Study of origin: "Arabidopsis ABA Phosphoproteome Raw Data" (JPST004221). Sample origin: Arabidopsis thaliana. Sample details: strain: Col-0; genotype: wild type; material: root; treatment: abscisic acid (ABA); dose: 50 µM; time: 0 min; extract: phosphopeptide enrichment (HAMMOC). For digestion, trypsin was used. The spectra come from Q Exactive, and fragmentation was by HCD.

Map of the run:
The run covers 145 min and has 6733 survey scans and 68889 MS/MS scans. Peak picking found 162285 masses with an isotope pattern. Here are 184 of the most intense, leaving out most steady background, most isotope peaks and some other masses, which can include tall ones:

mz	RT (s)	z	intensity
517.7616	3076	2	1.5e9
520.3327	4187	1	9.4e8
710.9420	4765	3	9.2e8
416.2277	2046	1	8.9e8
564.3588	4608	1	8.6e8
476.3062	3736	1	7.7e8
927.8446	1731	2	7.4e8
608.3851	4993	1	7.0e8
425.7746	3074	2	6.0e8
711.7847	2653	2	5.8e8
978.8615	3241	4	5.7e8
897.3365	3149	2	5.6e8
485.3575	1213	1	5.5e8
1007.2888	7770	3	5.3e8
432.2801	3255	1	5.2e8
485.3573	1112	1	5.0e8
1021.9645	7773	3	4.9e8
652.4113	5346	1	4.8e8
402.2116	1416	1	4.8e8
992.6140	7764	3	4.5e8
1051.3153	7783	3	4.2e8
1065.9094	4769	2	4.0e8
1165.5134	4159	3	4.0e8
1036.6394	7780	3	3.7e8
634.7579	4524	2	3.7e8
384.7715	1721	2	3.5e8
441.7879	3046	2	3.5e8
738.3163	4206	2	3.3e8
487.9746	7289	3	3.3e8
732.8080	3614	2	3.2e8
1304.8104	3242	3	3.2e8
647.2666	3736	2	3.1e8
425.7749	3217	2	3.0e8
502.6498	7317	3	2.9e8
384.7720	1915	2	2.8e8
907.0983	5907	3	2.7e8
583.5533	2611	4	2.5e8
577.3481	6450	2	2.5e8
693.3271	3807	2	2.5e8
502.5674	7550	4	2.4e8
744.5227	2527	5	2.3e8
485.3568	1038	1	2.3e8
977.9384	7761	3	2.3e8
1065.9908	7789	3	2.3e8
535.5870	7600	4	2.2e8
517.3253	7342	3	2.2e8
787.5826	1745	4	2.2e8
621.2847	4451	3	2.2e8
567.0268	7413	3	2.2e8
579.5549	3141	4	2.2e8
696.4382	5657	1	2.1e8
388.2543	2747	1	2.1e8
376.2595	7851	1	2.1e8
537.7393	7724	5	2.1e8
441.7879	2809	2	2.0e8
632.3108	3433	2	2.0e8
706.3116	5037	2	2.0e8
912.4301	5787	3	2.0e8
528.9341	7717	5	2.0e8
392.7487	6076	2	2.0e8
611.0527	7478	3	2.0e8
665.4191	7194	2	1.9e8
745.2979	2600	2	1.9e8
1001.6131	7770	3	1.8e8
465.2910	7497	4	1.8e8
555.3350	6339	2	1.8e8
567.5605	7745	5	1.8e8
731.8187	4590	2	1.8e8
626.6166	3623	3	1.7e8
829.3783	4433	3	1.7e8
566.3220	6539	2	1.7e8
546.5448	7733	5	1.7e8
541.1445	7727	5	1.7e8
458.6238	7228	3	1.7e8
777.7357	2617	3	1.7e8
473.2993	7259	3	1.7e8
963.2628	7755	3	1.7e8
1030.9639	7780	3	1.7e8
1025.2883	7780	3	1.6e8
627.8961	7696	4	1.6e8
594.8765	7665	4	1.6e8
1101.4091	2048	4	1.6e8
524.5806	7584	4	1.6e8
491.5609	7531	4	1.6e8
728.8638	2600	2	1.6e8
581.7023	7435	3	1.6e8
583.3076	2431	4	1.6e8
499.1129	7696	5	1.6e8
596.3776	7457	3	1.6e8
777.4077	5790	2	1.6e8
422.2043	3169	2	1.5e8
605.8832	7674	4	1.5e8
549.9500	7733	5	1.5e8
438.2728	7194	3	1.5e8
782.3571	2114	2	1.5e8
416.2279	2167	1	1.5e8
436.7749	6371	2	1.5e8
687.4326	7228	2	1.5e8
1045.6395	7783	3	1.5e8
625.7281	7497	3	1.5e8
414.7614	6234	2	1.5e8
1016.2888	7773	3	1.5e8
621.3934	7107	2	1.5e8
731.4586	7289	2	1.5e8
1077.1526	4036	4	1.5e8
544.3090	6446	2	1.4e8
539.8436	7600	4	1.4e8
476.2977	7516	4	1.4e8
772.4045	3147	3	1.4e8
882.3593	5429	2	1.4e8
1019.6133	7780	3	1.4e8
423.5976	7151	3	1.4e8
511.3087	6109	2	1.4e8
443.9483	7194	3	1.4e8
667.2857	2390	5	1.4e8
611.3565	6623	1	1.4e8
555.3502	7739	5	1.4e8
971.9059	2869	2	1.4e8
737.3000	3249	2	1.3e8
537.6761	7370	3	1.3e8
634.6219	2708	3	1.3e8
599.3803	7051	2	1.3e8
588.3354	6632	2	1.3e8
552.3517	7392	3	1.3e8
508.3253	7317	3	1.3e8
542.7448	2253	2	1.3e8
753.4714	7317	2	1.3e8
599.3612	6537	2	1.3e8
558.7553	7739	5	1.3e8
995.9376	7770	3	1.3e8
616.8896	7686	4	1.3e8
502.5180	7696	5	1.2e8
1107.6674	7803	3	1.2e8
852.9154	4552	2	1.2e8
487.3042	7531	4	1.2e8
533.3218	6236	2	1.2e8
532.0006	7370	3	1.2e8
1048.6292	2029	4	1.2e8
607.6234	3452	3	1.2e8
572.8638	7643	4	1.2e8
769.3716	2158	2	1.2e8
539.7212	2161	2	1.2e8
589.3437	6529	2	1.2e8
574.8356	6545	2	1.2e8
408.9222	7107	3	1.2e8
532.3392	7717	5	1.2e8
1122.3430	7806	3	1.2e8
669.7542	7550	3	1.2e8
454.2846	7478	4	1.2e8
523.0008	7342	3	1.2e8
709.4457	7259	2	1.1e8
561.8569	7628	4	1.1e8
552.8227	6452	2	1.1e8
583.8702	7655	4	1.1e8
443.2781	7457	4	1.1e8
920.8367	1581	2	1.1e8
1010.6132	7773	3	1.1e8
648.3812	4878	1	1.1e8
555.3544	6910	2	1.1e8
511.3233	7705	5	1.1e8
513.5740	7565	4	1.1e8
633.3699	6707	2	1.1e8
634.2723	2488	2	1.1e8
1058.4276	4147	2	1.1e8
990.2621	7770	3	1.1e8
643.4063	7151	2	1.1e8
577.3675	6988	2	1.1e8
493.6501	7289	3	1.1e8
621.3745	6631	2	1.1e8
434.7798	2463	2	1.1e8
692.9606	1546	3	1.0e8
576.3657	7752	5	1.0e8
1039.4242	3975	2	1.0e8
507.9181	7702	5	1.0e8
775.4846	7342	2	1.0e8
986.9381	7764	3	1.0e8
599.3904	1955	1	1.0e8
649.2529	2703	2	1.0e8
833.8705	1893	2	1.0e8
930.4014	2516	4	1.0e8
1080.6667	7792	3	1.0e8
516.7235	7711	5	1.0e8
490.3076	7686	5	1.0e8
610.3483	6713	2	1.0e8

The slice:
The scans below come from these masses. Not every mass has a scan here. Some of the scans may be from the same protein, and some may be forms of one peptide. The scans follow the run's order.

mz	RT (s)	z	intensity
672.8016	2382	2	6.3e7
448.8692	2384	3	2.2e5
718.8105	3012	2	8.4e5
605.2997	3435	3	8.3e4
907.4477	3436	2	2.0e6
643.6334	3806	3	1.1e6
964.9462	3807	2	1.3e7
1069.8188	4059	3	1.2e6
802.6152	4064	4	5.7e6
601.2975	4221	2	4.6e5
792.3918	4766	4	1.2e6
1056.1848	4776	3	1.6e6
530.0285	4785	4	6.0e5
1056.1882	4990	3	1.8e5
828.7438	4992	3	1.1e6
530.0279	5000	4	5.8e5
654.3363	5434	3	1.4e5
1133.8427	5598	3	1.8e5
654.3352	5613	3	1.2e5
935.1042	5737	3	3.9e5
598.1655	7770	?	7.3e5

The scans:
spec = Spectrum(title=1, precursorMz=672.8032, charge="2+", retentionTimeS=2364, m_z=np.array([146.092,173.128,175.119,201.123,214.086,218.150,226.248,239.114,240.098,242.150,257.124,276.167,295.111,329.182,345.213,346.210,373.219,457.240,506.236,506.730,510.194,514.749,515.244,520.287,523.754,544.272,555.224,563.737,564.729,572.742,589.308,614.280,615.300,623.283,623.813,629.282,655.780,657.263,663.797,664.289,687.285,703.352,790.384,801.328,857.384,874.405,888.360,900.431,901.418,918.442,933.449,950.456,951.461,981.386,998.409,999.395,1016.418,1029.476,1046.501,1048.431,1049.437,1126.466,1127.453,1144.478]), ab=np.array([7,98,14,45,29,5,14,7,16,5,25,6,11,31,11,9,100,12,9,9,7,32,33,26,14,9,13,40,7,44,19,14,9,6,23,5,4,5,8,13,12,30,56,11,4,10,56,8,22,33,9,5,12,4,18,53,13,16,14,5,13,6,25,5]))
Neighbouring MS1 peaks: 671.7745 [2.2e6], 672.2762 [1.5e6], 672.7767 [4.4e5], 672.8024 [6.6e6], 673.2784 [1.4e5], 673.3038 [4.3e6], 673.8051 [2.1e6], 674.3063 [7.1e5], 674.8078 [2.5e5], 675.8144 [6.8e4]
Explained peaks: 175.119 = y1 +R; 276.167 = y2 +T; 373.219 = y3 +P; 520.287 = y4 +F; 687.285 = y5 +S(ph); 801.328 = y6 +N; 888.360 = y7 +S; 1016.418 = y8 +Q; 1144.478 = y9 +Q; 572.742 = y9++; 629.282 = y10++ +L; 201.123 = b2 +SL; 329.182 = b3 +Q; 457.240 = b4 +Q; 544.272 = b5 +S; 589.308 = y5-H3PO4; 703.352 = y6-H3PO4; 790.384 = y7-H3PO4; 918.442 = y8-H3PO4; 998.409 = y8-H2O; 999.395 = y8-NH3; 1046.501 = y9-H3PO4; 1126.466 = y9-H2O; 1127.453 = y9-NH3; 523.754 = y9-H3PO4++; 563.737 = y9-H2O++; 874.405 = b8-H3PO4; 173.128 = a2; 623.813 = parent-H3PO4++; 663.797 = parent-H2O++; 664.289 = parent-NH3++; 242.150 = int. LQ; 257.124 = int. QQ
Peptide: SLQQSNS(ph)FPTR
Estimated confidence: 0.99
Runners-up: n/a

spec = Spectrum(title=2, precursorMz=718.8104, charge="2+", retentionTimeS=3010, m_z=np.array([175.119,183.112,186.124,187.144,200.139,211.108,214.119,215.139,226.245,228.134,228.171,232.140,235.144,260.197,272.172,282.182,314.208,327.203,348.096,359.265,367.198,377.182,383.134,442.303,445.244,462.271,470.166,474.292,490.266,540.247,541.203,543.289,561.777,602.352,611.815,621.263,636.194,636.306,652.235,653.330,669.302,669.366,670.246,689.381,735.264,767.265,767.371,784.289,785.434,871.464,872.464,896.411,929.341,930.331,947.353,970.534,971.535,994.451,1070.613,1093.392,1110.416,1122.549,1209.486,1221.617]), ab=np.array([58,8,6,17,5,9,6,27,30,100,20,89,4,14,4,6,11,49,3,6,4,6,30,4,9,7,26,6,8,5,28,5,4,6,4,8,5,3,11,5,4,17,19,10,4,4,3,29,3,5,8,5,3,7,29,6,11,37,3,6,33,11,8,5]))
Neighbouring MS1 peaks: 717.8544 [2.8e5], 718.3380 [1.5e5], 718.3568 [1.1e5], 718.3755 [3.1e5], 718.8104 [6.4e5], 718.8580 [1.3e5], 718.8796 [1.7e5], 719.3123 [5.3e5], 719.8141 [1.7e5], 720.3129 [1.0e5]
Explained peaks: 175.119 = y1 +R; 232.140 = y2 +G; 383.134 = y3 +C(triox); 470.166 = y4 +S; 541.203 = y5 +A; 670.246 = y6 +E; 784.289 = y7 +N; 947.353 = y8 +Y; 1110.416 = y9 +Y; 1209.486 = y10 +V; 228.134 = b2 +IN; 327.203 = b3 +V; 490.266 = b4 +Y; 653.330 = b5 +Y; 767.371 = b6 +N; 896.411 = b7 +E; 652.235 = y6-H2O; 767.265 = y7-NH3; 929.341 = y8-H2O; 930.331 = y8-NH3; 1093.392 = y9-NH3; 211.108 = b2-NH3; 636.306 = b5-NH3; 200.139 = a2; 462.271 = a4; 186.124 = int. NV-CO; 214.119 = int. NV; 377.182 = int. NVY; 540.247 = int. NVYY
Peptide: INVYYNEASC(triox)GR
Estimated confidence: 0.90
Runners-up: n/a

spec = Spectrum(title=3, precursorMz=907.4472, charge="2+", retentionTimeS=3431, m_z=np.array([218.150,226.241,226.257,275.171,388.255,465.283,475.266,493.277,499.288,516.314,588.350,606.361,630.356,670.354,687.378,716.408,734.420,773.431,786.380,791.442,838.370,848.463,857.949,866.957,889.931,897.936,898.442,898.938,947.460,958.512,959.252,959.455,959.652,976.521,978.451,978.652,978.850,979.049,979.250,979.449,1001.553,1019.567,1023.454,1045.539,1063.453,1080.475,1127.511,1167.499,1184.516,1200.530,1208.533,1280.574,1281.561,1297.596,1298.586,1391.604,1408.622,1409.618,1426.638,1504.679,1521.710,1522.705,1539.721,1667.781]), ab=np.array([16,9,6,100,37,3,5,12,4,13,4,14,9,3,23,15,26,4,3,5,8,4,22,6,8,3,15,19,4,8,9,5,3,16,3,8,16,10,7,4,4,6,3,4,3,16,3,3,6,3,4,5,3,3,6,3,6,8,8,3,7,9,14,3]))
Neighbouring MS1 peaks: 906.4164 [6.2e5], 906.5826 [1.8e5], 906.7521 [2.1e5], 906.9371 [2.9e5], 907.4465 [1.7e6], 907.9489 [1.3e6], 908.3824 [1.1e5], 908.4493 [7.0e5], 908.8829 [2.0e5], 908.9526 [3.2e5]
Explained peaks: 218.150 = y2 +AK; 275.171 = y3 +G; 388.255 = y4 +I; 516.314 = y5 +Q; 630.356 = y6 +N; 687.378 = y7 +G; 838.370 = y8 +C(triox); 1023.454 = y10 +GQ; 1080.475 = y11 +G; 1208.533 = y12 +Q; 786.380 = y15++ +LHI; 493.277 = b4; 606.361 = b5 +I; 734.420 = b6 +Q; 791.442 = b7 +G; 848.463 = b8 +G; 976.521 = b9 +Q; 1127.511 = b10 +C(triox); 1298.586 = b12 +GN; 1426.638 = b13 +Q; 1539.721 = b14 +I; 1667.781 = b16 +GA; 499.288 = y5-NH3; 670.354 = y7-NH3; 1063.453 = y11-NH3; 475.266 = b4-H2O; 588.350 = b5-H2O; 716.408 = b6-H2O; 773.431 = b7-H2O; 958.512 = b9-H2O; 1167.499 = b11-NH3; 1280.574 = b12-H2O; 1281.561 = b12-NH3; 1408.622 = b13-H2O; 1409.618 = b13-NH3; 1521.710 = b14-H2O; 1522.705 = b14-NH3; 465.283 = a4; 898.442 = parent-H2O++; 898.938 = parent-NH3++
Peptide: EILHIQGGQC(triox)GNQIGAK
Estimated confidence: 0.90
Runners-up: n/a

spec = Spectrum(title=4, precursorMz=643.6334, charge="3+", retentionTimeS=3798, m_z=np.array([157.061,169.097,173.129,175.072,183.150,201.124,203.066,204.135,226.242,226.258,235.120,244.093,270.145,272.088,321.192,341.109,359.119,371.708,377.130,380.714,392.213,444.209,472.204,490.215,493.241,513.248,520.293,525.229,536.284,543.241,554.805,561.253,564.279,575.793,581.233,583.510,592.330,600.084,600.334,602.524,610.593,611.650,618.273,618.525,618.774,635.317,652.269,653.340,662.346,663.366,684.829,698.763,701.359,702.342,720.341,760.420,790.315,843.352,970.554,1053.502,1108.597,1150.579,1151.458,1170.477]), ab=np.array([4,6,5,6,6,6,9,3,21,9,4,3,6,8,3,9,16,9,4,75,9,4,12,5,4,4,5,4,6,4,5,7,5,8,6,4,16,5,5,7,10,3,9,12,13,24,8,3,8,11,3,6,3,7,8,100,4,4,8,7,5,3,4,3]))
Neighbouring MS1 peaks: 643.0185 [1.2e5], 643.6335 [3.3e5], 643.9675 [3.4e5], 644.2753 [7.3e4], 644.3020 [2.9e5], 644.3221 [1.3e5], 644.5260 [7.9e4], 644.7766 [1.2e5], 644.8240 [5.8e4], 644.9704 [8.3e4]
Explained peaks: 204.135 = y2 +GK; 392.213 = y4 +ST; 592.330 = y6 +TV; 663.366 = y7 +A; 760.420 = y8 +P; 380.714 = y8++; 970.554 = y10 +PI; 684.829 = y14++; 720.341 = y15++ +A; 203.066 = b2 +DS; 377.130 = b4 +SS; 490.215 = b5 +I; 561.253 = b6 +A; 618.273 = b7 +G; 371.708 = y8-H2O++; 520.293 = y11-H3PO4++; 272.088 = b3-H2O; 359.119 = b4-H2O; 472.204 = b5-H2O; 543.241 = b6-H2O; 1151.458 = b12-H2O; 175.072 = a2; 169.097 = int. PA; 173.129 = int. SI-CO; 201.124 = int. SI; 270.145 = int. PAT
Peptide: DSSSIAGSSS(ph)PIPATVSTGK
Estimated confidence: 0.90
Runners-up: n/a

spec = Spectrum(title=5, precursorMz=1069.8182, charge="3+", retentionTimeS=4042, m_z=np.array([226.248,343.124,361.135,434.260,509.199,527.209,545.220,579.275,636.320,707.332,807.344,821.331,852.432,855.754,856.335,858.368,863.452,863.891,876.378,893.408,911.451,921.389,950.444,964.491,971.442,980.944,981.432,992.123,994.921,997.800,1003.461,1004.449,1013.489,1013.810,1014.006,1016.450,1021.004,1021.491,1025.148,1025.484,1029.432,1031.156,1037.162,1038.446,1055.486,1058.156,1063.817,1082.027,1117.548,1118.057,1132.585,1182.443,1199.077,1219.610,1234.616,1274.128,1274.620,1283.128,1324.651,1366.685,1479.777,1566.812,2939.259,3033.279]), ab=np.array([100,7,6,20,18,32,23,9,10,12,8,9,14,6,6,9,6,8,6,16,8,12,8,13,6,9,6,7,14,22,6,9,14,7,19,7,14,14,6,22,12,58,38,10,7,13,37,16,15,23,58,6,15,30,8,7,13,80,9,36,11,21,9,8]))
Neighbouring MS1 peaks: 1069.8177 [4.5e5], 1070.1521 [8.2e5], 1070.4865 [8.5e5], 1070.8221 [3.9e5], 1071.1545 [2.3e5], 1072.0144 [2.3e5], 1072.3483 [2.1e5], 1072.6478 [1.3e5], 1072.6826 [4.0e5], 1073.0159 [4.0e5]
Explained peaks: 434.260 = y4; 636.320 = y6 +SD; 863.452 = y9 +GAV; 964.491 = y10 +T; 1132.585 = y12 +PA; 1219.610 = y13 +S; 1366.685 = y14 +F; 1479.777 = y15 +I; 1566.812 = y16 +S; 852.432 = y17++ +H; 1013.489 = y20++ +GQH; 1082.027 = y21++ +H; 1117.548 = y22++ +A; 1199.077 = y23++ +Y; 1234.616 = y24++ +A; 1283.128 = y25++ +P; 361.135 = b4; 1182.443 = b11; 821.331 = b15++; 921.389 = b17++ +SI; 994.921 = b18++ +F; 1038.446 = b19++ +S; 1274.128 = y25-H2O++; 1274.620 = y25-NH3++; 1324.651 = y26-H3PO4++; 343.124 = b4-H2O; 545.220 = b6-H3PO4; 876.378 = b9-H3PO4; 856.335 = b16-NH3++; 1029.432 = b19-H2O++; 1037.162 = parent-H3PO4+++; 1063.817 = parent-H2O+++; 1118.057 = y22++ iso1
Peptide: TDGSTT(ph)PAYAHGQHHSIFSPATGAVSDSSLK
Estimated confidence: 0.90
Runners-up: n/a

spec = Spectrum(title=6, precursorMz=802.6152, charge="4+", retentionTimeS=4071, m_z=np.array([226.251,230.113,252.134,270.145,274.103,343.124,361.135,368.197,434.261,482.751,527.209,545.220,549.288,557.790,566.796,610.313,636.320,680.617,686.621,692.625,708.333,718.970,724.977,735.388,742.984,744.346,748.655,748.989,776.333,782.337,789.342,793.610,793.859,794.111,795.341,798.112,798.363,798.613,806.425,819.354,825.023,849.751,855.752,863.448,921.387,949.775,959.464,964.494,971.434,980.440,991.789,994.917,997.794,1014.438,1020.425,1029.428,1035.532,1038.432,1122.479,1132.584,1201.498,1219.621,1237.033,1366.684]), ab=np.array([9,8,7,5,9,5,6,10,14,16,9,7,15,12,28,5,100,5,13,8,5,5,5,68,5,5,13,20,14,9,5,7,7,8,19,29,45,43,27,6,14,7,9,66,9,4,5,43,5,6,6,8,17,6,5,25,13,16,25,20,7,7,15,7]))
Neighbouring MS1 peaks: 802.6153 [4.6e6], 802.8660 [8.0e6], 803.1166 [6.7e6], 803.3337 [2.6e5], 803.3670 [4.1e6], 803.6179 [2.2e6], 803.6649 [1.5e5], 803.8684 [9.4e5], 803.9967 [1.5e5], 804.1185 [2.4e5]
Explained peaks: 434.261 = y4; 549.288 = y5 +D; 636.320 = y6 +S; 735.388 = y7 +V; 368.197 = y7++; 806.425 = y8 +A; 863.448 = y9 +G; 964.494 = y10 +T; 482.751 = y10++; 1035.532 = y11 +A; 1132.584 = y12 +P; 566.796 = y12++; 1219.621 = y13 +S; 610.313 = y13++; 1366.684 = y14 +F; 855.752 = y25+++; 949.775 = y27+++ +TT(ph); 997.794 = y29+++ +GS; 274.103 = b3 +TDG; 361.135 = b4 +S; 921.387 = b17++; 994.917 = b18++ +F; 1038.432 = b19++ +S; 692.625 = b19+++; 724.977 = b20+++ +P; 1122.479 = b21++ +A; 748.655 = b21+++; 782.337 = b22+++ +T; 1237.033 = b24++ +GA; 825.023 = b24+++; 557.790 = y12-H2O++; 343.124 = b4-H2O; 545.220 = b6-H3PO4; 1029.428 = b19-H2O++; 798.112 = parent-H2O++++; 798.363 = parent-NH3++++; 230.113 = int. ATG; 252.134 = int. PAT-H2O; 270.145 = int. PAT; 748.989 = b21+++ iso1; 798.613 = parent-NH3++++ iso1
Peptide: TDGSTT(ph)PAYAHGQHHSIFSPATGAVSDSSLK
Estimated confidence: 0.45
Runners-up: TDGSTTPAY(ph)AHGQHHSIFSPATGAVSDSSLK (0.30); TDGSTTPAYAHGQHHS(ph)IFSPATGAVSDSSLK (0.10); TDGST(ph)TPAYAHGQHHSIFSPATGAVSDSSLK (0.05)
The peaks do not settle the modification site.

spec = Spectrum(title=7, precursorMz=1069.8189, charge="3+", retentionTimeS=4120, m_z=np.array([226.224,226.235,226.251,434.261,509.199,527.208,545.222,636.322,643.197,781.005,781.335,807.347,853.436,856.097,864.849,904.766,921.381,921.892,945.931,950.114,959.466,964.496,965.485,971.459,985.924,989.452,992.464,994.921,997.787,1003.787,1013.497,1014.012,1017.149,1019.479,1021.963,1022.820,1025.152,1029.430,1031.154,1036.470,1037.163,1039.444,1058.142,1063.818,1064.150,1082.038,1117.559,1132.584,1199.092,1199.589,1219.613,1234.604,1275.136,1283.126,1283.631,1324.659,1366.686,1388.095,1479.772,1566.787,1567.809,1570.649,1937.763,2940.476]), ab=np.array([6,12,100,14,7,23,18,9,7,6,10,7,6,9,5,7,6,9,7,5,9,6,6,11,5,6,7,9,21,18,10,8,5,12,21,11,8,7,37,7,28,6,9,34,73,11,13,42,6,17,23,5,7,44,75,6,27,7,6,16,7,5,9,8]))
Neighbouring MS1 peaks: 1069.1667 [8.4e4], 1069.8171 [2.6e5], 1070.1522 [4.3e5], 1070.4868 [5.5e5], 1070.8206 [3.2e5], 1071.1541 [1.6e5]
Explained peaks: 434.261 = y4; 636.322 = y6 +SD; 964.496 = y10; 1132.584 = y12 +PA; 1219.613 = y13 +S; 1366.686 = y14 +F; 1479.772 = y15 +I; 1566.787 = y16 +S; 1013.497 = y20++; 1082.038 = y21++ +H; 1117.559 = y22++ +A; 1199.092 = y23++ +Y; 1234.604 = y24++ +A; 1283.126 = y25++ +P; 997.787 = y29+++; 643.197 = b6; 864.849 = b16++; 921.381 = b17++ +I; 994.921 = b18++ +F; 1324.659 = y26-H3PO4++; 545.222 = b6-H3PO4; 945.931 = b18-H3PO4++; 985.924 = b18-H2O++; 989.452 = b19-H3PO4++; 1029.430 = b19-H2O++; 1037.163 = parent-H3PO4+++; 1063.818 = parent-H2O+++; 1064.150 = parent-NH3+++; 1283.631 = y25++ iso1
Peptide: TDGSTT(ph)PAYAHGQHHSIFSPATGAVSDSSLK
Estimated confidence: 0.35
Runners-up: TDGS(ph)TTPAYAHGQHHSIFSPATGAVSDSSLK (0.30); T(ph)DGSTTPAYAHGQHHSIFSPATGAVSDSSLK (0.20); TDGST(ph)TPAYAHGQHHSIFSPATGAVSDSSLK (0.10)
The peaks do not settle the modification site.

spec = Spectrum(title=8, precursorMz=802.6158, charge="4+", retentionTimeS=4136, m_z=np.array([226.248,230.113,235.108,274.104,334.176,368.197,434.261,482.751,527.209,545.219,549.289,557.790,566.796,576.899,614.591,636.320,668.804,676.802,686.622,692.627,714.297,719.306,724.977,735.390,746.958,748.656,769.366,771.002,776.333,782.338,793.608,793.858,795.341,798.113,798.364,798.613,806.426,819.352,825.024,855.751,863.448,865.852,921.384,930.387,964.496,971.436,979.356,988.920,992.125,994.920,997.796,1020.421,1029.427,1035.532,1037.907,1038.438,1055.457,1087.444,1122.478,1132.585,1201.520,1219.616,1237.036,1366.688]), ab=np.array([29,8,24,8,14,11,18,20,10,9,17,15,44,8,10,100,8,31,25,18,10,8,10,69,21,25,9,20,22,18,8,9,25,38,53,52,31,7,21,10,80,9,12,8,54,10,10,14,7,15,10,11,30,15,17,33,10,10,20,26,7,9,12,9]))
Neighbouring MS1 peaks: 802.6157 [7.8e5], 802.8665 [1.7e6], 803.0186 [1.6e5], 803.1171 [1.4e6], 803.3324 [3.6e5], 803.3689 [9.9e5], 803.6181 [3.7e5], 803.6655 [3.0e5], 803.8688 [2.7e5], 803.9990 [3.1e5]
Explained peaks: 434.261 = y4; 549.289 = y5 +D; 636.320 = y6 +S; 735.390 = y7 +V; 368.197 = y7++; 806.426 = y8 +A; 863.448 = y9 +G; 964.496 = y10 +T; 482.751 = y10++; 1035.532 = y11 +A; 1132.585 = y12 +P; 566.796 = y12++; 1219.616 = y13 +S; 1366.688 = y14 +F; 997.796 = y29+++; 274.104 = b3 +TDG; 576.899 = b16+++; 921.384 = b17++ +I; 614.591 = b17+++; 994.920 = b18++ +F; 1038.438 = b19++ +S; 692.627 = b19+++; 724.977 = b20+++ +P; 1122.478 = b21++ +A; 748.656 = b21+++; 782.338 = b22+++ +T; 1201.520 = b23++ +G; 1237.036 = b24++ +A; 825.024 = b24+++; 557.790 = y12-H2O++; 545.219 = b6-H2O; 1029.427 = b19-H2O++; 798.113 = parent-H2O++++; 798.364 = parent-NH3++++; 230.113 = int. ATG; 235.108 = int. FS; 798.613 = parent-NH3++++ iso1
Peptide: TDGSTTPAY(ph)AHGQHHSIFSPATGAVSDSSLK
Estimated confidence: 0.35
Runners-up: TDGSTT(ph)PAYAHGQHHSIFSPATGAVSDSSLK (0.20); TDGS(ph)TTPAYAHGQHHSIFSPATGAVSDSSLK (0.10); TDGSTTPAYAHGQHHS(ph)IFSPATGAVSDSSLK (0.10)
The peaks do not settle the modification site.

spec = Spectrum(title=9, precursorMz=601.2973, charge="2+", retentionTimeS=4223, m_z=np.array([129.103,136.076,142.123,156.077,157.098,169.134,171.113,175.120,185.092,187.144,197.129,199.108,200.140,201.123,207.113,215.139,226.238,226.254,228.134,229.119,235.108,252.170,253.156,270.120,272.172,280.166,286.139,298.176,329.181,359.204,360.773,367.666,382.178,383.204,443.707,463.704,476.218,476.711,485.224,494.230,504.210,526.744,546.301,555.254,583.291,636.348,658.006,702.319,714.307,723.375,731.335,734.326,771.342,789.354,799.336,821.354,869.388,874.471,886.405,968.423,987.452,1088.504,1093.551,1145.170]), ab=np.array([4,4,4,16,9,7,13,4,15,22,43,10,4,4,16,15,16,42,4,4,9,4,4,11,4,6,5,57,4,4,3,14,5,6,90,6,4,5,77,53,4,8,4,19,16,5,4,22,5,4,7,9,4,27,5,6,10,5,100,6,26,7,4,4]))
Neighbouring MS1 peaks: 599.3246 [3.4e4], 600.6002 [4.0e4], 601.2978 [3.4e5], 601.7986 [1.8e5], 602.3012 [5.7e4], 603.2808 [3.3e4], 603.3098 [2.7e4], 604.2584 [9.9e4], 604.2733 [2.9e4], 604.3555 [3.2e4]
Explained peaks: 156.077 = y1 +H; 270.120 = y2 +N; 383.204 = y3 +L; 555.254 = y5 +GD; 702.319 = y6 +F; 789.354 = y7 +S; 886.405 = y8 +P; 443.707 = y8++; 987.452 = y9 +T; 494.230 = y9++; 1088.504 = y10 +T; 215.139 = b2 +LT; 771.342 = y7-H2O; 485.224 = y9-H2O++; 197.129 = b2-H2O; 298.176 = b3-H2O; 187.144 = a2; 157.098 = int. PS-CO; 171.113 = int. TP-CO; 185.092 = int. PS; 199.108 = int. TP; 200.140 = int. LN-CO; 201.123 = int. DL-CO; 207.113 = int. SF-CO; 228.134 = int. LN; 229.119 = int. DL; 235.108 = int. SF; 286.139 = int. TPS; 504.210 = int. PSFGD
Peptide: LTTPSFGDLNH
Estimated confidence: 0.99
Runners-up: n/a

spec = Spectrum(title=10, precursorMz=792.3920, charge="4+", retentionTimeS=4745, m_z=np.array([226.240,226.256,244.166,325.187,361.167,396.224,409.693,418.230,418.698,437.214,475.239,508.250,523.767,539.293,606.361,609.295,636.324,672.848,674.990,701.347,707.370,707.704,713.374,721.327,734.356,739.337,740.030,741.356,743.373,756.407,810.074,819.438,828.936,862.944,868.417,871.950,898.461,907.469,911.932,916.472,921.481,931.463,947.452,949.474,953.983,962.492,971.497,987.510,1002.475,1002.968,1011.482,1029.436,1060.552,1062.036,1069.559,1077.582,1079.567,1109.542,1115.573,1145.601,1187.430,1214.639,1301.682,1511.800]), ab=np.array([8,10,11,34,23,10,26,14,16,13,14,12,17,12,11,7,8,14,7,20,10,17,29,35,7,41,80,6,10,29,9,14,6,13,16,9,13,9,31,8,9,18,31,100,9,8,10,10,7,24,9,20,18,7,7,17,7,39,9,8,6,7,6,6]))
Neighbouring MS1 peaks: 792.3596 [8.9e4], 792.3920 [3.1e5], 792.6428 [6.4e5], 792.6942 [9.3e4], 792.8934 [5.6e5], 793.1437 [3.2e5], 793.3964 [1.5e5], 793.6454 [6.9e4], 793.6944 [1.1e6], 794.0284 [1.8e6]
Explained peaks: 244.166 = y2 +PK; 418.230 = y4 +SS; 701.347 = y7 +PAD; 916.472 = y9 +SK; 987.510 = y10 +A; 1115.573 = y11 +Q; 1214.639 = y12 +V; 1511.800 = y15 +PLS; 756.407 = y15++; 868.417 = y17++ +GS(ph); 911.932 = y18++ +S; 947.452 = y19++ +A; 1011.482 = y20++ +Q; 1109.542 = y22++ +PV; 740.030 = y22+++; 810.074 = y24+++ +PL; 437.214 = b4; 508.250 = b5 +A; 739.337 = b8 +SGS; 418.698 = b9++ +P; 949.474 = b10 +L; 475.239 = b10++; 523.767 = b11++ +P; 1145.601 = b12 +V; 672.848 = b14++ +QA; 898.461 = y9-H2O; 862.944 = y18-H3PO4++; 962.492 = y20-H3PO4++; 1002.475 = y20-H2O++; 1002.968 = y20-NH3++; 1060.552 = y22-H3PO4++; 721.327 = b8-H2O; 361.167 = b8-H2O++; 409.693 = b9-H2O++; 931.463 = b10-H2O; 921.481 = a10; 325.187 = int. PVQ; 396.224 = int. PVQA; 606.361 = int. PLPVQA
Peptide: HDAIASGSPLPVQASGS(ph)PLSVQASKPADSSPK
Estimated confidence: 0.98
Runners-up: n/a

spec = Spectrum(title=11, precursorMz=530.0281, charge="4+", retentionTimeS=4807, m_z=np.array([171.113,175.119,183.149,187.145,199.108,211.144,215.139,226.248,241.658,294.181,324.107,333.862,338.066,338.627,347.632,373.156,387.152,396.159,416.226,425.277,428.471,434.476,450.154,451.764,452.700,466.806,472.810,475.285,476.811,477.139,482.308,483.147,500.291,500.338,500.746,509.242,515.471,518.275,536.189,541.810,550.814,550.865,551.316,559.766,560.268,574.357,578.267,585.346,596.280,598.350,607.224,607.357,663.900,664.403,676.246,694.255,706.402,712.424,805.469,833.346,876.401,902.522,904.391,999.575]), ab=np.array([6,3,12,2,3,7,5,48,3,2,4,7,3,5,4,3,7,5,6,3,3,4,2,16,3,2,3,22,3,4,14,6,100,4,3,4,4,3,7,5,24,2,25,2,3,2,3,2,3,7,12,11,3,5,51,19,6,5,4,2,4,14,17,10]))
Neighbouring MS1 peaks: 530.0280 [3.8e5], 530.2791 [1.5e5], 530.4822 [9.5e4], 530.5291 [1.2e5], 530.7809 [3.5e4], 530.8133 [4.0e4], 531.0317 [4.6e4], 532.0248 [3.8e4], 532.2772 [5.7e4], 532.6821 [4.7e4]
Explained peaks: 175.119 = y1 +R; 482.308 = y4 +PPL; 241.658 = y4++; 706.402 = y6 +SH; 805.469 = y7 +V; 902.522 = y8 +P; 451.764 = y8++; 999.575 = y9 +P; 500.291 = y9++; 333.862 = y9+++; 550.814 = y10++ +T; 607.357 = y11++ +I; 663.900 = y12++ +I; 712.424 = y13++ +P; 475.285 = y13+++; 324.107 = b2 +RS(ph); 536.189 = b4 +PD; 607.224 = b5 +A; 694.255 = b6 +S; 347.632 = b6++; 396.159 = b7++ +P; 904.391 = b8 +I; 452.700 = b8++; 509.242 = b9++ +I; 559.766 = b10++ +T; 541.810 = y10-H2O++; 598.350 = y11-H2O++; 596.280 = b6-H3PO4; 676.246 = b6-H2O; 338.627 = b6-H2O++; 387.152 = b7-H2O++; 876.401 = a8; 171.113 = int. TP-CO; 183.149 = int. PI-CO; 187.145 = int. IT-CO; 199.108 = int. TP; 211.144 = int. PI; 215.139 = int. IT; 294.181 = int. PPV; 425.277 = int. PIIT; 518.275 = int. PPVSH; 551.316 = y10++ iso1; 560.268 = b10++ iso1; 664.403 = y12++ iso1
Peptide: RS(ph)PDASPIITPPVSHPPLR
Estimated confidence: 0.99
Runners-up: n/a

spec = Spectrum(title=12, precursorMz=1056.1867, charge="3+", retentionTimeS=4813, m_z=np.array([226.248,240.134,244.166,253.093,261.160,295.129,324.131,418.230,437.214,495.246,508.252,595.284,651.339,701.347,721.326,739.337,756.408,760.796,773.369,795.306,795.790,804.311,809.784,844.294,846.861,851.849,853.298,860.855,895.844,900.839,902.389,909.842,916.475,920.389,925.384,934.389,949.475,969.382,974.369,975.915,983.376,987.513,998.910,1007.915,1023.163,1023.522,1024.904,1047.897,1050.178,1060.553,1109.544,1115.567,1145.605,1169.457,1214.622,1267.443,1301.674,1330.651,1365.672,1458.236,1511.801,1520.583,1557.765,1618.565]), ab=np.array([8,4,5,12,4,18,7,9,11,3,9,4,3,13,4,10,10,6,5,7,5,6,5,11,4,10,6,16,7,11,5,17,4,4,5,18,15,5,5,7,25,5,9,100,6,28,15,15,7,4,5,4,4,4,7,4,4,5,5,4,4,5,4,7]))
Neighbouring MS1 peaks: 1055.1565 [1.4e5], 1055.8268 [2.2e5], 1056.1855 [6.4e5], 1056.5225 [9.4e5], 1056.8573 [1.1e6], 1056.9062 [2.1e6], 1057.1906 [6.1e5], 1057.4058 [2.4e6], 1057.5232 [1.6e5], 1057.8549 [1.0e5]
The same neutral mass as scan 10, in a different charge state. Shared peaks include that scan's y4, y7, y9, y10, y11, y15, y15++ and y22++.
Explained peaks: 244.166 = y2 +PK; 418.230 = y4 +SS; 701.347 = y7 +PAD; 916.475 = y9 +SK; 987.513 = y10 +A; 1115.567 = y11 +Q; 1301.674 = y13 +SV; 651.339 = y13++; 1511.801 = y15 +PL; 756.408 = y15++; 1109.544 = y22++; 1365.672 = y28++; 253.093 = b2 +HD; 324.131 = b3 +A; 437.214 = b4 +I; 508.252 = b5 +A; 595.284 = b6 +S; 739.337 = b8 +GS; 949.475 = b10 +PL; 1145.605 = b12 +PV; 1060.553 = y22-H3PO4++; 721.326 = b8-H2O; 1557.765 = b17-H3PO4; 1023.522 = parent-H3PO4+++; 1050.178 = parent-H2O+++
Peptide: HDAIASGSPLPVQASGS(ph)PLSVQASKPADSSPK
Estimated confidence: 0.75
Runners-up: HDAIASGSPLPVQAS(ph)GSPLSVQASKPADSSPK (0.25)
The peaks do not settle the modification site.

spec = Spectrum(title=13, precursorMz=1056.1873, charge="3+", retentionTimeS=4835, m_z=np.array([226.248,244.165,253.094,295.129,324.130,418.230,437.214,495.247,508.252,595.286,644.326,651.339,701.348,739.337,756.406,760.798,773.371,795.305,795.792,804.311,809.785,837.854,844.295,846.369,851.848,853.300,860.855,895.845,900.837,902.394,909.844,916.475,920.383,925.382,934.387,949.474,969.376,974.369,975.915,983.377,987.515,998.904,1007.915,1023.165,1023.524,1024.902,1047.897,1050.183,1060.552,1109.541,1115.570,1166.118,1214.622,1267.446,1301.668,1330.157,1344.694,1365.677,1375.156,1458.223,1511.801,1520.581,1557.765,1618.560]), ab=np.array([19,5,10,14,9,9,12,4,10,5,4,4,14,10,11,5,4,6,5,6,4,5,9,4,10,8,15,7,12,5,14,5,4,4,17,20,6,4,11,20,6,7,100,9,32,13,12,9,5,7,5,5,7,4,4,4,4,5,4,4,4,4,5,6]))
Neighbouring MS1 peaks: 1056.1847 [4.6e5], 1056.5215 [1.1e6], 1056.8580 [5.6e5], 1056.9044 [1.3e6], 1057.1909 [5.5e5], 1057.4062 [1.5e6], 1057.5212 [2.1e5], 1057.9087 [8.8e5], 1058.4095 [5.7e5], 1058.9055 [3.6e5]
Same neutral mass as scan 10, in a different charge state. The peaks in common include scan 10's y4, y7, y9, y10, y11, y15, y15++ and y22++.
Explained peaks: 244.165 = y2 +PK; 418.230 = y4 +SS; 701.348 = y7 +PAD; 916.475 = y9 +SK; 987.515 = y10 +A; 1115.570 = y11 +Q; 1301.668 = y13 +SV; 651.339 = y13++; 1511.801 = y15 +PL; 756.406 = y15++; 1109.541 = y22++; 1330.157 = y27++; 1365.677 = y28++ +A; 253.094 = b2 +HD; 324.130 = b3 +A; 437.214 = b4 +I; 508.252 = b5 +A; 595.286 = b6 +S; 739.337 = b8 +GS; 949.474 = b10 +PL; 1344.694 = b14; 1375.156 = b28++; 1060.552 = y22-H3PO4++; 1557.765 = b17-H3PO4; 1023.524 = parent-H3PO4+++; 1050.183 = parent-H2O+++
Peptide: HDAIASGSPLPVQASGS(ph)PLSVQASKPADSSPK
Estimated confidence: 0.80
Runners-up: HDAIASGSPLPVQAS(ph)GSPLSVQASKPADSSPK (0.20)
The peaks do not settle the modification site.

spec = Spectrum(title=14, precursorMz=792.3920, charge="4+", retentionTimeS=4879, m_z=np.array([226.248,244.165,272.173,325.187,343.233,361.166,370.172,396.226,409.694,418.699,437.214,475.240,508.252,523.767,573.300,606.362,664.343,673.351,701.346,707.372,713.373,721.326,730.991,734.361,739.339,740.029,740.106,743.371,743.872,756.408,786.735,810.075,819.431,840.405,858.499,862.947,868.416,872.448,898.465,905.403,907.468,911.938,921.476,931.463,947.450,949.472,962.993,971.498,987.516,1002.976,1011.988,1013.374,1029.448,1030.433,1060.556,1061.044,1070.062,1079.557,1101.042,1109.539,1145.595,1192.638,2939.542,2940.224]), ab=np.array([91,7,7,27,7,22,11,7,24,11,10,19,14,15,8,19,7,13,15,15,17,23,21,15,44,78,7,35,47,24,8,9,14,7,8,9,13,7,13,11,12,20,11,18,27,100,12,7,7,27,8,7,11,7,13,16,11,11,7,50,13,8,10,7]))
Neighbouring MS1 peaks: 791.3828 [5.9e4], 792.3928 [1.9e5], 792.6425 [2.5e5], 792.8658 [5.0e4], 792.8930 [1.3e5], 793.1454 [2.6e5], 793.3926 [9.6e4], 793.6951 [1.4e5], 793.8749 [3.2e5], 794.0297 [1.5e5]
Same precursor as scan 10, but 2 min later. Recurring here: scan 10's y10, y15++, y17++, y18++, y19++, y22++, y22+++ and y24+++.
Explained peaks: 244.165 = y2 +PK; 701.346 = y7; 987.516 = y10 +ASK; 756.408 = y15++; 868.416 = y17++ +GS(ph); 911.938 = y18++ +S; 947.450 = y19++ +A; 1109.539 = y22++ +PVQ; 740.029 = y22+++; 810.075 = y24+++ +PL; 437.214 = b4; 508.252 = b5 +A; 739.339 = b8 +SGS; 370.172 = b8++; 418.699 = b9++ +P; 949.472 = b10 +L; 475.240 = b10++; 523.767 = b11++ +P; 1145.595 = b12 +V; 573.300 = b12++; 898.465 = y9-H2O; 819.431 = y17-H3PO4++; 862.947 = y18-H3PO4++; 1002.976 = y20-NH3++; 1060.556 = y22-H3PO4++; 721.326 = b8-H2O; 361.166 = b8-H2O++; 409.694 = b9-H2O++; 931.463 = b10-H2O; 921.476 = a10; 325.187 = int. PVQ; 396.226 = int. PVQA; 606.362 = int. PLPVQA
Peptide: HDAIASGSPLPVQASGS(ph)PLSVQASKPADSSPK
Estimated confidence: 0.85
Runners-up: n/a

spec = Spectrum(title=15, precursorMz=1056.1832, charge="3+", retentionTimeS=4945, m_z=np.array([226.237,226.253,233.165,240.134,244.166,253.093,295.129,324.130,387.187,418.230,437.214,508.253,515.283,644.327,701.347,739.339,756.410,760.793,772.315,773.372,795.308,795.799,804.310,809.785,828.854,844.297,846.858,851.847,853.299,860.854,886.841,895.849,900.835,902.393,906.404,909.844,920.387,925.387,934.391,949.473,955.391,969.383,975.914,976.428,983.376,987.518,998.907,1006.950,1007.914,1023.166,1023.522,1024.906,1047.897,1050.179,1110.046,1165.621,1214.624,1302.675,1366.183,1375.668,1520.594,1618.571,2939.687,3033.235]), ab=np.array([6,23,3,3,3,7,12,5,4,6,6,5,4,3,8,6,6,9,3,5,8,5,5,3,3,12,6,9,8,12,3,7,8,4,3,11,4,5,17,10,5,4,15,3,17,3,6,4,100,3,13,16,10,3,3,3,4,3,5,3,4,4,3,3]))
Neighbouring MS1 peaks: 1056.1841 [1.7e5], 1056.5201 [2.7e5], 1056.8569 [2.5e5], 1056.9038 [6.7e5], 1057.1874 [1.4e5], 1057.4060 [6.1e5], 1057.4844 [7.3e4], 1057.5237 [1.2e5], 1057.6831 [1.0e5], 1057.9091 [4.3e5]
Same neutral mass as scan 10, at another charge, but 3 min later. Shared peaks include scan 10's b8, b10, y2, y4, y7, y10, y12 and y15++.
Explained peaks: 244.166 = y2 +PK; 418.230 = y4 +SS; 701.347 = y7 +PAD; 987.518 = y10 +ASK; 1214.624 = y12 +VQ; 756.410 = y15++ +PLS; 253.093 = b2 +HD; 324.130 = b3 +A; 437.214 = b4 +I; 508.253 = b5 +A; 739.339 = b8 +SGS; 949.473 = b10 +PL; 1165.621 = y24-H3PO4++; 1023.522 = parent-H3PO4+++; 1050.179 = parent-H2O+++
Peptide: HDAIASGSPLPVQASGS(ph)PLSVQASKPADSSPK
Estimated confidence: 0.70
Runners-up: HDAIASGSPLPVQAS(ph)GSPLSVQASKPADSSPK (0.20)
The peaks do not settle the modification site.

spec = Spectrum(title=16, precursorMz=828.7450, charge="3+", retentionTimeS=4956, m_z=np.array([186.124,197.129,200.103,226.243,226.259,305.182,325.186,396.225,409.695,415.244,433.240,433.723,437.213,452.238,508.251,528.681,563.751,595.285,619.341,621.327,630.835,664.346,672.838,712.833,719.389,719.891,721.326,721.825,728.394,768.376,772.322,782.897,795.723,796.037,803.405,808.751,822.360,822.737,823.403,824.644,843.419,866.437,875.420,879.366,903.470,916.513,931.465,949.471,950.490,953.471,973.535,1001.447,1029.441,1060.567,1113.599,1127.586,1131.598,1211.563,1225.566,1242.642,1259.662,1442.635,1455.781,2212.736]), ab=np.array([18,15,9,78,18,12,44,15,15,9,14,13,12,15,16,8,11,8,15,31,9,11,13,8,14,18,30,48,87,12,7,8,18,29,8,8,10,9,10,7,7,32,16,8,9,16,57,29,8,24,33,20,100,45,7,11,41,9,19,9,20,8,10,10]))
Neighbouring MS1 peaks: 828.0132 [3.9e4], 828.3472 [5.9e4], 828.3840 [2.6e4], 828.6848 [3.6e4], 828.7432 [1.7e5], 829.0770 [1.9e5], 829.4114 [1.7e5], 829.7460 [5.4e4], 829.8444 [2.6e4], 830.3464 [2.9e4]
Compared with scan 10, the neutral mass is about 682.33 Da lighter. The peaks in common include scan 10's b4 and b5. Moved by the same mass, divided by the ion's charge: that scan's y10 to 305.182 (y3 here), y11 to 433.240 (y4 here), y15++ to 415.244 (y8++ here).
Explained peaks: 305.182 = y3 +ASK; 433.240 = y4 +Q; 619.341 = y6 +SV; 415.244 = y8++ +PL; 916.513 = y9 +S; 973.535 = y10 +G; 1060.567 = y11 +S; 1131.598 = y12 +A; 1259.662 = y13 +Q; 1455.781 = y15 +PV; 728.394 = y15++; 437.213 = b4; 508.251 = b5 +A; 595.285 = b6 +S; 1029.441 = b10; 563.751 = b11++ +P; 1225.566 = b12 +V; 712.833 = b14++ +QA; 1113.599 = y12-H2O; 1242.642 = y13-NH3; 621.327 = y13-H2O++; 719.389 = y15-H2O++; 721.326 = b8-H3PO4; 409.695 = b9-H3PO4++; 931.465 = b10-H3PO4; 1127.586 = b12-H3PO4; 1001.447 = a10; 822.737 = parent-H2O+++; 197.129 = int. PV; 200.103 = int. QA; 325.186 = int. PVQ; 396.225 = int. PVQA; 719.891 = y15-H2O++ iso1
Peptide: HDAIASGS(ph)PLPVQASGSPLSVQASK
Estimated confidence: 0.98
Runners-up: n/a

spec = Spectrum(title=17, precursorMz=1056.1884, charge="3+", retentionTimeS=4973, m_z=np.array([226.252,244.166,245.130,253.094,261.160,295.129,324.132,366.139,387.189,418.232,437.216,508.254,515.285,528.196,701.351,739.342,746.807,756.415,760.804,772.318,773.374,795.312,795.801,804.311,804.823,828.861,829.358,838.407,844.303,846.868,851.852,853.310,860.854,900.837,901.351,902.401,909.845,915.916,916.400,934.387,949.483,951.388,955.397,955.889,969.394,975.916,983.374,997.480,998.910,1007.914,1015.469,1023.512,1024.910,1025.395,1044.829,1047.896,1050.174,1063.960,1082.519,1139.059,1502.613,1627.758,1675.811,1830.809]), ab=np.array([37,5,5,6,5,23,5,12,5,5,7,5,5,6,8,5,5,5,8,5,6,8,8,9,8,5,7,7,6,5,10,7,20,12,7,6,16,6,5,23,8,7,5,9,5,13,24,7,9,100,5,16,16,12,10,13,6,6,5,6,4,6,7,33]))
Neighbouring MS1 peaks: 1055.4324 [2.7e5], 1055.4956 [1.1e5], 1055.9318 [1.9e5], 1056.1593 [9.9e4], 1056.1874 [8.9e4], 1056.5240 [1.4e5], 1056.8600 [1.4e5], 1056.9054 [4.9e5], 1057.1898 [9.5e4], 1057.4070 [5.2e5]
The same neutral mass as scan 10, in a different charge state, but 4 min later. Shared peaks include scan 10's b4, b5, b8, b10, y2, y4, y7 and y15++.
Explained peaks: 244.166 = y2 +PK; 418.232 = y4 +SS; 701.351 = y7 +PAD; 756.415 = y15++; 253.094 = b2 +HD; 324.132 = b3 +A; 437.216 = b4 +I; 508.254 = b5 +A; 739.342 = b8 +SGS; 949.483 = b10 +PL
Peptide: HDAIASGSPLPVQASGS(ph)PLSVQASKPADSSPK
Estimated confidence: 0.55
Runners-up: HDAIASGSPLPVQAS(ph)GSPLSVQASKPADSSPK (0.20); HDAIASGSPLPVQASGSPLSVQAS(ph)KPADSSPK (0.10)
The peaks do not settle the modification site.

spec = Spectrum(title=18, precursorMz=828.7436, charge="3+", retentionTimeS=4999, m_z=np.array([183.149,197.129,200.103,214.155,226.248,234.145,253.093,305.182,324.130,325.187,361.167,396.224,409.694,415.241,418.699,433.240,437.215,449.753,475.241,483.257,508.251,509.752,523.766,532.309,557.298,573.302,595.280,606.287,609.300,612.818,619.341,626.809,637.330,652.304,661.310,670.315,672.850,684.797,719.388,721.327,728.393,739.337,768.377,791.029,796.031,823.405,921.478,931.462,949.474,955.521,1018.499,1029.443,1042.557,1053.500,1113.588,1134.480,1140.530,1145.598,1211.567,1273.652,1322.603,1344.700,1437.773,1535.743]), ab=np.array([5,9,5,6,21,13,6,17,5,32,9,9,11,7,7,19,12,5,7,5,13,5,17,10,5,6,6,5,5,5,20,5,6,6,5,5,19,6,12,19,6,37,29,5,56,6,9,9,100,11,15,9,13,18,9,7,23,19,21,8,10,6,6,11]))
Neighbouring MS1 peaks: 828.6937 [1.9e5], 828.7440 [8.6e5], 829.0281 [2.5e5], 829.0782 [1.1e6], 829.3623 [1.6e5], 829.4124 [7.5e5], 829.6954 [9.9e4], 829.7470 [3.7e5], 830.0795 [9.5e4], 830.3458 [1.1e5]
Same precursor as scan 16. A modification may sit on another residue here, which would move the fragments between the two sites. Shared peaks include scan 16's b4, b5, b6, y3, y4, y6 and y8++.
Explained peaks: 234.145 = y2 +SK; 305.182 = y3 +A; 433.240 = y4 +Q; 532.309 = y5 +V; 619.341 = y6 +S; 415.241 = y8++ +PL; 1053.500 = y10 +GS(ph); 1140.530 = y11 +S; 1211.567 = y12 +A; 606.287 = y12++; 670.315 = y13++ +Q; 1535.743 = y15 +PV; 768.377 = y15++; 253.093 = b2 +HD; 324.130 = b3 +A; 437.215 = b4 +I; 508.251 = b5 +A; 595.280 = b6 +S; 652.304 = b7 +G; 739.337 = b8 +S; 418.699 = b9++ +P; 949.474 = b10 +L; 475.241 = b10++; 523.766 = b11++ +P; 1145.598 = b12 +V; 573.302 = b12++; 1273.652 = b13 +Q; 637.330 = b13++; 1344.700 = b14 +A; 672.850 = b14++; 449.753 = y9-H3PO4++; 955.521 = y10-H3PO4; 1042.557 = y11-H3PO4; 1113.588 = y12-H3PO4; 557.298 = y12-H3PO4++; 1322.603 = y13-NH3; 661.310 = y13-H2O++; 1437.773 = y15-H3PO4; 719.388 = y15-H3PO4++; 721.327 = b8-H2O; 361.167 = b8-H2O++; 409.694 = b9-H2O++; 931.462 = b10-H2O; 921.478 = a10; 197.129 = int. PV; 200.103 = int. QA; 325.187 = int. PVQ; 396.224 = int. PVQA; 483.257 = int. PVQAS
Peptide: HDAIASGSPLPVQASGS(ph)PLSVQASK
Estimated confidence: 0.99
Runners-up: n/a

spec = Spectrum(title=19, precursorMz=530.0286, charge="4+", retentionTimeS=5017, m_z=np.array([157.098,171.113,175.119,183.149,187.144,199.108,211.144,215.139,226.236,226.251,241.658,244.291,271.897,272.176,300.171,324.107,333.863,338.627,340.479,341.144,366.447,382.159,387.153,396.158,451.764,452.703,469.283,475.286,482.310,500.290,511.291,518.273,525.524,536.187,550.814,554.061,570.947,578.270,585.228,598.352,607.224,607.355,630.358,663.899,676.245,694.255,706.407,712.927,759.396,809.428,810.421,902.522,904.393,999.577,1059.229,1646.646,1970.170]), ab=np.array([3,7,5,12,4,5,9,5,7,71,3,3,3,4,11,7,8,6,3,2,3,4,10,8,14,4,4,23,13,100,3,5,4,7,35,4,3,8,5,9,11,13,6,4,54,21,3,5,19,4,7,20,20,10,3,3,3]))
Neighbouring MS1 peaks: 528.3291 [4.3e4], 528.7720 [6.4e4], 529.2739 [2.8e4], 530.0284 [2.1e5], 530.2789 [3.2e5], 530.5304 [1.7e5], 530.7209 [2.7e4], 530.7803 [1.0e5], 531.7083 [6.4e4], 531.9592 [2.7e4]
The same precursor as scan 11, but 3 min later. Shared peaks include scan 11's y8++, y9, y9++, y9+++, y10++, y11++, y12++ and y13+++.
Explained peaks: 175.119 = y1 +R; 482.310 = y4 +PPL; 241.658 = y4++; 902.522 = y8; 451.764 = y8++; 999.577 = y9 +P; 500.290 = y9++; 333.863 = y9+++; 550.814 = y10++ +T; 607.355 = y11++ +I; 663.899 = y12++ +I; 475.286 = y13+++ +P; 324.107 = b2 +RS(ph); 536.187 = b4 +PD; 607.224 = b5 +A; 694.255 = b6 +S; 396.158 = b7++ +P; 904.393 = b8 +I; 452.703 = b8++; 598.352 = y11-H2O++; 676.245 = b6-H2O; 338.627 = b6-H2O++; 387.153 = b7-H2O++; 525.524 = parent-H2O++++; 171.113 = int. TP-CO; 183.149 = int. PI-CO; 187.144 = int. IT-CO; 199.108 = int. TP; 211.144 = int. PI; 215.139 = int. IT; 518.273 = int. PPVSH
Peptide: RS(ph)PDASPIITPPVSHPPLR
Estimated confidence: 0.99
Runners-up: n/a

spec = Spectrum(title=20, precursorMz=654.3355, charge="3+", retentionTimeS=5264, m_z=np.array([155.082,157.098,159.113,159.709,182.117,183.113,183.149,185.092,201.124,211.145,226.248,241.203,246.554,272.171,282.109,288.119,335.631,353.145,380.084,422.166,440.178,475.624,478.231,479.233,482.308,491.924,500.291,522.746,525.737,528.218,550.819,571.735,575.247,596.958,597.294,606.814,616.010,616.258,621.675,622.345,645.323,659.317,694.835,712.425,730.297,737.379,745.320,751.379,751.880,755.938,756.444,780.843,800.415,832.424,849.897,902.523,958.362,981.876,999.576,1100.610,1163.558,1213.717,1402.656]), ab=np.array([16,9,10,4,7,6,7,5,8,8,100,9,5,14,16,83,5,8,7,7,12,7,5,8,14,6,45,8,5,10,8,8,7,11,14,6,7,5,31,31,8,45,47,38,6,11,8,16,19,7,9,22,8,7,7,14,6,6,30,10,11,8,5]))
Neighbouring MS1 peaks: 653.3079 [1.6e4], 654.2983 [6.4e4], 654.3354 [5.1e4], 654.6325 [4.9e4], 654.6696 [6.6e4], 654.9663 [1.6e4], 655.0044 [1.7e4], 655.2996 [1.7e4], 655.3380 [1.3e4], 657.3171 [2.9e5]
Relative to scan 11, the neutral mass is about 156.10 Da lighter. Recurring here: scan 11's y4, y8, y9, y9++, y10++ and y13++. Moved by the same mass: scan 11's b4 to 380.084 (b3 here).
Explained peaks: 482.308 = y4; 902.523 = y8; 999.576 = y9 +P; 500.291 = y9++; 1100.610 = y10 +T; 550.819 = y10++; 1213.717 = y11 +I; 712.425 = y13++ +PI; 755.938 = y14++ +S; 380.084 = b3 +S(ph)PD; 282.109 = b3-H3PO4; 353.145 = b4-H3PO4; 440.178 = b5-H3PO4; 621.675 = parent-H3PO4+++; 756.444 = y14++ iso1
Peptide: S(ph)PDASPIITPPVSHPPLR
Estimated confidence: 0.85
Runners-up: n/a

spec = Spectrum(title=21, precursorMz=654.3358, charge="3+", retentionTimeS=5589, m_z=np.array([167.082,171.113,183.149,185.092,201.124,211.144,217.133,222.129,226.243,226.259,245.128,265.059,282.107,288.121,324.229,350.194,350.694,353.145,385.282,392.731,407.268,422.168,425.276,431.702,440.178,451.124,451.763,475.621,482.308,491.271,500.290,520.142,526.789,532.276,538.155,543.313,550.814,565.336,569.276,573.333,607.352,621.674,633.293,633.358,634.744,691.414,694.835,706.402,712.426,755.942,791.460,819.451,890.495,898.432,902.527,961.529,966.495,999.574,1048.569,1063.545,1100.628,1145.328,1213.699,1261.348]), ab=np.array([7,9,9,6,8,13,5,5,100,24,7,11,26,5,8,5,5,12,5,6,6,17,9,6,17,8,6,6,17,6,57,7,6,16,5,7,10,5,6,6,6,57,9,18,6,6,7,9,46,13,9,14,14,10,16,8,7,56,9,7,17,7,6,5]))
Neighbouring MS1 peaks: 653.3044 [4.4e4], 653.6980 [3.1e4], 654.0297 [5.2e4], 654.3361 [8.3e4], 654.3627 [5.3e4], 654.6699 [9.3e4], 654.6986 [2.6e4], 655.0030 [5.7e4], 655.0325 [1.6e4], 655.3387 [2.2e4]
Same precursor as scan 20, but 5 min later. Recurring here: scan 20's y8, y9, y9++, y10, y10++, y11, y13++ and y14++.
Explained peaks: 482.308 = y4; 706.402 = y6 +SH; 902.527 = y8 +PV; 451.763 = y8++; 999.574 = y9 +P; 500.290 = y9++; 1100.628 = y10 +T; 550.814 = y10++; 1213.699 = y11 +I; 607.352 = y11++; 712.426 = y13++ +PI; 755.942 = y14++ +S; 791.460 = y15++ +A; 265.059 = b2 +S(ph)P; 451.124 = b4 +DA; 538.155 = b5 +S; 167.082 = b2-H3PO4; 282.107 = b3-H3PO4; 353.145 = b4-H3PO4; 440.178 = b5-H3PO4; 520.142 = b5-H2O; 621.674 = parent-H3PO4+++; 183.149 = int. PI-CO; 185.092 = int. SP; 211.144 = int. PI; 324.229 = int. PII; 425.276 = int. PIIT
Peptide: S(ph)PDASPIITPPVSHPPLR
Estimated confidence: 0.99
Runners-up: n/a
Likely interfering peptide: DYKEPPPAPFFEPGELK (3+, m/z 654.33): 543.313 = y5; 633.293 = b5; 898.432 = b8; 966.495 = y8; 1063.545 = y9

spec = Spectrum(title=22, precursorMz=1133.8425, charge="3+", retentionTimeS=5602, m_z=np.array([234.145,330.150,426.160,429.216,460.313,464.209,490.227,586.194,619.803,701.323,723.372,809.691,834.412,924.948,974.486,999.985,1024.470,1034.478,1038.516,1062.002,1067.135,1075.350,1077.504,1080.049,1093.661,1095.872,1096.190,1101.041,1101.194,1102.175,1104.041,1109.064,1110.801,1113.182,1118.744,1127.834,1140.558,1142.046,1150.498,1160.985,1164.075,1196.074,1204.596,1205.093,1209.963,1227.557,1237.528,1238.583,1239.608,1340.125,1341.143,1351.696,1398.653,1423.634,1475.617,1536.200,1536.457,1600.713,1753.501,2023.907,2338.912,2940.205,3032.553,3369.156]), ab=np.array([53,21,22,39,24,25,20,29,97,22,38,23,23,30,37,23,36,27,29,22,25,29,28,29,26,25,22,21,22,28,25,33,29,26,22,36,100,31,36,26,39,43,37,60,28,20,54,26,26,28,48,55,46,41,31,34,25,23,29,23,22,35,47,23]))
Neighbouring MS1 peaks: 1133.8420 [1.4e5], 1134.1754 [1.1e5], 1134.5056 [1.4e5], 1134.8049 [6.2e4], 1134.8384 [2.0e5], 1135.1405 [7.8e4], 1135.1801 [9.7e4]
Explained peaks: 234.145 = y2 +SK; 460.313 = y4 +LI; 1351.696 = y15; 924.948 = y19++; 974.486 = y20++ +V; 1038.516 = y21++ +Q; 1140.558 = y23++ +GF; 1204.596 = y24++ +Q; 1341.143 = y26++ +C(cam)L; 1398.653 = y27++ +D; 1160.985 = b21++; 2940.205 = b28; 1196.074 = y24-NH3++; 426.160 = b4-H2O; 586.194 = b5-H2O; 1127.834 = parent-H2O+++; 1205.093 = y24++ iso1
Peptide: EAENC(cam)DC(cam)LQGFQVC(cam)HSLGGGTGSGM(ox)GTLLISK
Estimated confidence: 0.90
Runners-up: n/a

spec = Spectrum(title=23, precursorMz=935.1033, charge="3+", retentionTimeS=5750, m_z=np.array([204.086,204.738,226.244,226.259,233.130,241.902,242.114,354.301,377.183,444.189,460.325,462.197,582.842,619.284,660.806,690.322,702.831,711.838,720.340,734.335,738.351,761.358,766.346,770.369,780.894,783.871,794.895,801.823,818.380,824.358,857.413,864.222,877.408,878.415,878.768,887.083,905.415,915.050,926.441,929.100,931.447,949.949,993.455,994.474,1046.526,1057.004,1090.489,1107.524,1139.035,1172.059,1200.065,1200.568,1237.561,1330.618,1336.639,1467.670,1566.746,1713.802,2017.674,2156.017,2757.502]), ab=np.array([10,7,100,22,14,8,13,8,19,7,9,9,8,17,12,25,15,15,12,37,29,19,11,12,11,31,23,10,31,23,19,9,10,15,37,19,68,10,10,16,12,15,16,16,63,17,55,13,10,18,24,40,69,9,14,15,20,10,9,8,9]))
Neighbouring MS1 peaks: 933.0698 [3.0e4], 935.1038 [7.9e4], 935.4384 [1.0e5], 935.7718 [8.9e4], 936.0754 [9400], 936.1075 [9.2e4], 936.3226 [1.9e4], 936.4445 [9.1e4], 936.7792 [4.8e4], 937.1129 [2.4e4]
Explained peaks: 690.322 = y6; 761.358 = y7 +A; 818.380 = y8 +G; 905.415 = y9 +S; 1090.489 = y11 +GQ; 1237.561 = y12 +F; 619.284 = y12++; 1336.639 = y13 +V; 1057.004 = y19++; 1107.524 = y20++ +T; 1200.065 = y22++ +GQ; 887.083 = y24+++ +PY; 242.114 = b3 +SGP; 462.197 = b5 +YG; 994.474 = b9; 660.806 = b12++ +PDN; 1467.670 = b13 +F; 734.335 = b13++; 1566.746 = b14 +V; 783.871 = b14++; 1713.802 = b15 +F; 857.413 = b15++; 949.949 = b17++ +GQ; 993.455 = b18++ +S; 444.189 = b5-H2O; 877.408 = b16-NH3++; 929.100 = parent-H2O+++; 377.183 = int. QTF; 720.340 = int. PDNFVF; 1200.568 = y22++ iso1
Peptide: SGPYGQTFRPDNFVFGQSGAGN(deam)NWAK
Estimated confidence: 0.50
Runners-up: SGPYGQTFRPDNFVFGQSGAGNN(deam)WAK (0.45)
The peaks do not settle the modification site.

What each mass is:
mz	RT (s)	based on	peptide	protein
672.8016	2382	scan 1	SLQQSNS(ph)FPTR	TOL6
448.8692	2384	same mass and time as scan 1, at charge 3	SLQQSNS(ph)FPTR	TOL6
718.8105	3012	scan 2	INVYYNEASC(triox)GR	TUBB3
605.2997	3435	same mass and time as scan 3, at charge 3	EILHIQGGQC(triox)GNQIGAK	TUBB3 (or a close relative)
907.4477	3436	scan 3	EILHIQGGQC(triox)GNQIGAK	TUBB3 (or a close relative)
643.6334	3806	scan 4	DSSSIAGSSS(ph)PIPATVSTGK	TOL6
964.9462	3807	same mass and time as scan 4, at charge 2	DSSSIAGSSS(ph)PIPATVSTGK	TOL6
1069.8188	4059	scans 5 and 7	TDGSTT(ph)PAYAHGQHHSIFSPATGAVSDSSLK	PCK1
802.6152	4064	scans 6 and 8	TDGSTT(ph)PAYAHGQHHSIFSPATGAVSDSSLK (site uncertain)	PCK1
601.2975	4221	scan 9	LTTPSFGDLNH	TUBB3 (or a close relative)
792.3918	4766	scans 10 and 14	HDAIASGSPLPVQASGS(ph)PLSVQASKPADSSPK	TOL6
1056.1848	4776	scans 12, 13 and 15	HDAIASGSPLPVQASGS(ph)PLSVQASKPADSSPK (site uncertain)	TOL6
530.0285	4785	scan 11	RS(ph)PDASPIITPPVSHPPLR	TOL6
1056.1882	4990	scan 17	HDAIASGSPLPVQASGS(ph)PLSVQASKPADSSPK (site uncertain)	TOL6
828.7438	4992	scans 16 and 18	HDAIASGSPLPVQASGS(ph)PLSVQASK	TOL6
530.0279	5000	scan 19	RS(ph)PDASPIITPPVSHPPLR	TOL6
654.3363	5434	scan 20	S(ph)PDASPIITPPVSHPPLR	TOL6
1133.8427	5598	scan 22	EAENC(cam)DC(cam)LQGFQVC(cam)HSLGGGTGSGM(ox)GTLLISK	TUBB3 (or a close relative)
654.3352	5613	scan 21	S(ph)PDASPIITPPVSHPPLR	TOL6
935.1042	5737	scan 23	SGPYGQTFRPDNFVFGQSGAGN(deam)NWAK (site uncertain)	TUBB3
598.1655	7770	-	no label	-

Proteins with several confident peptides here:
- Scans 1, 4, 10, 11, 12, 13, 14, 15, 16, 17, 18, 19, 20 and 21: 6 peptides of TOM1-like protein 6 (TOL6, O80910). These scans cover residues 146-164, 312-343, 349-368 and 590-600 of its 671 residues.
- Scans 2, 3, 9, 22 and 23: 5 peptides of Tubulin beta-3 chain (TUBB3, Q9ASR0). These scans cover residues 3-19, 47-58, 78-103, 123-154 and 217-227 of its 450 residues. 3 of the peptides could also come from a close relative.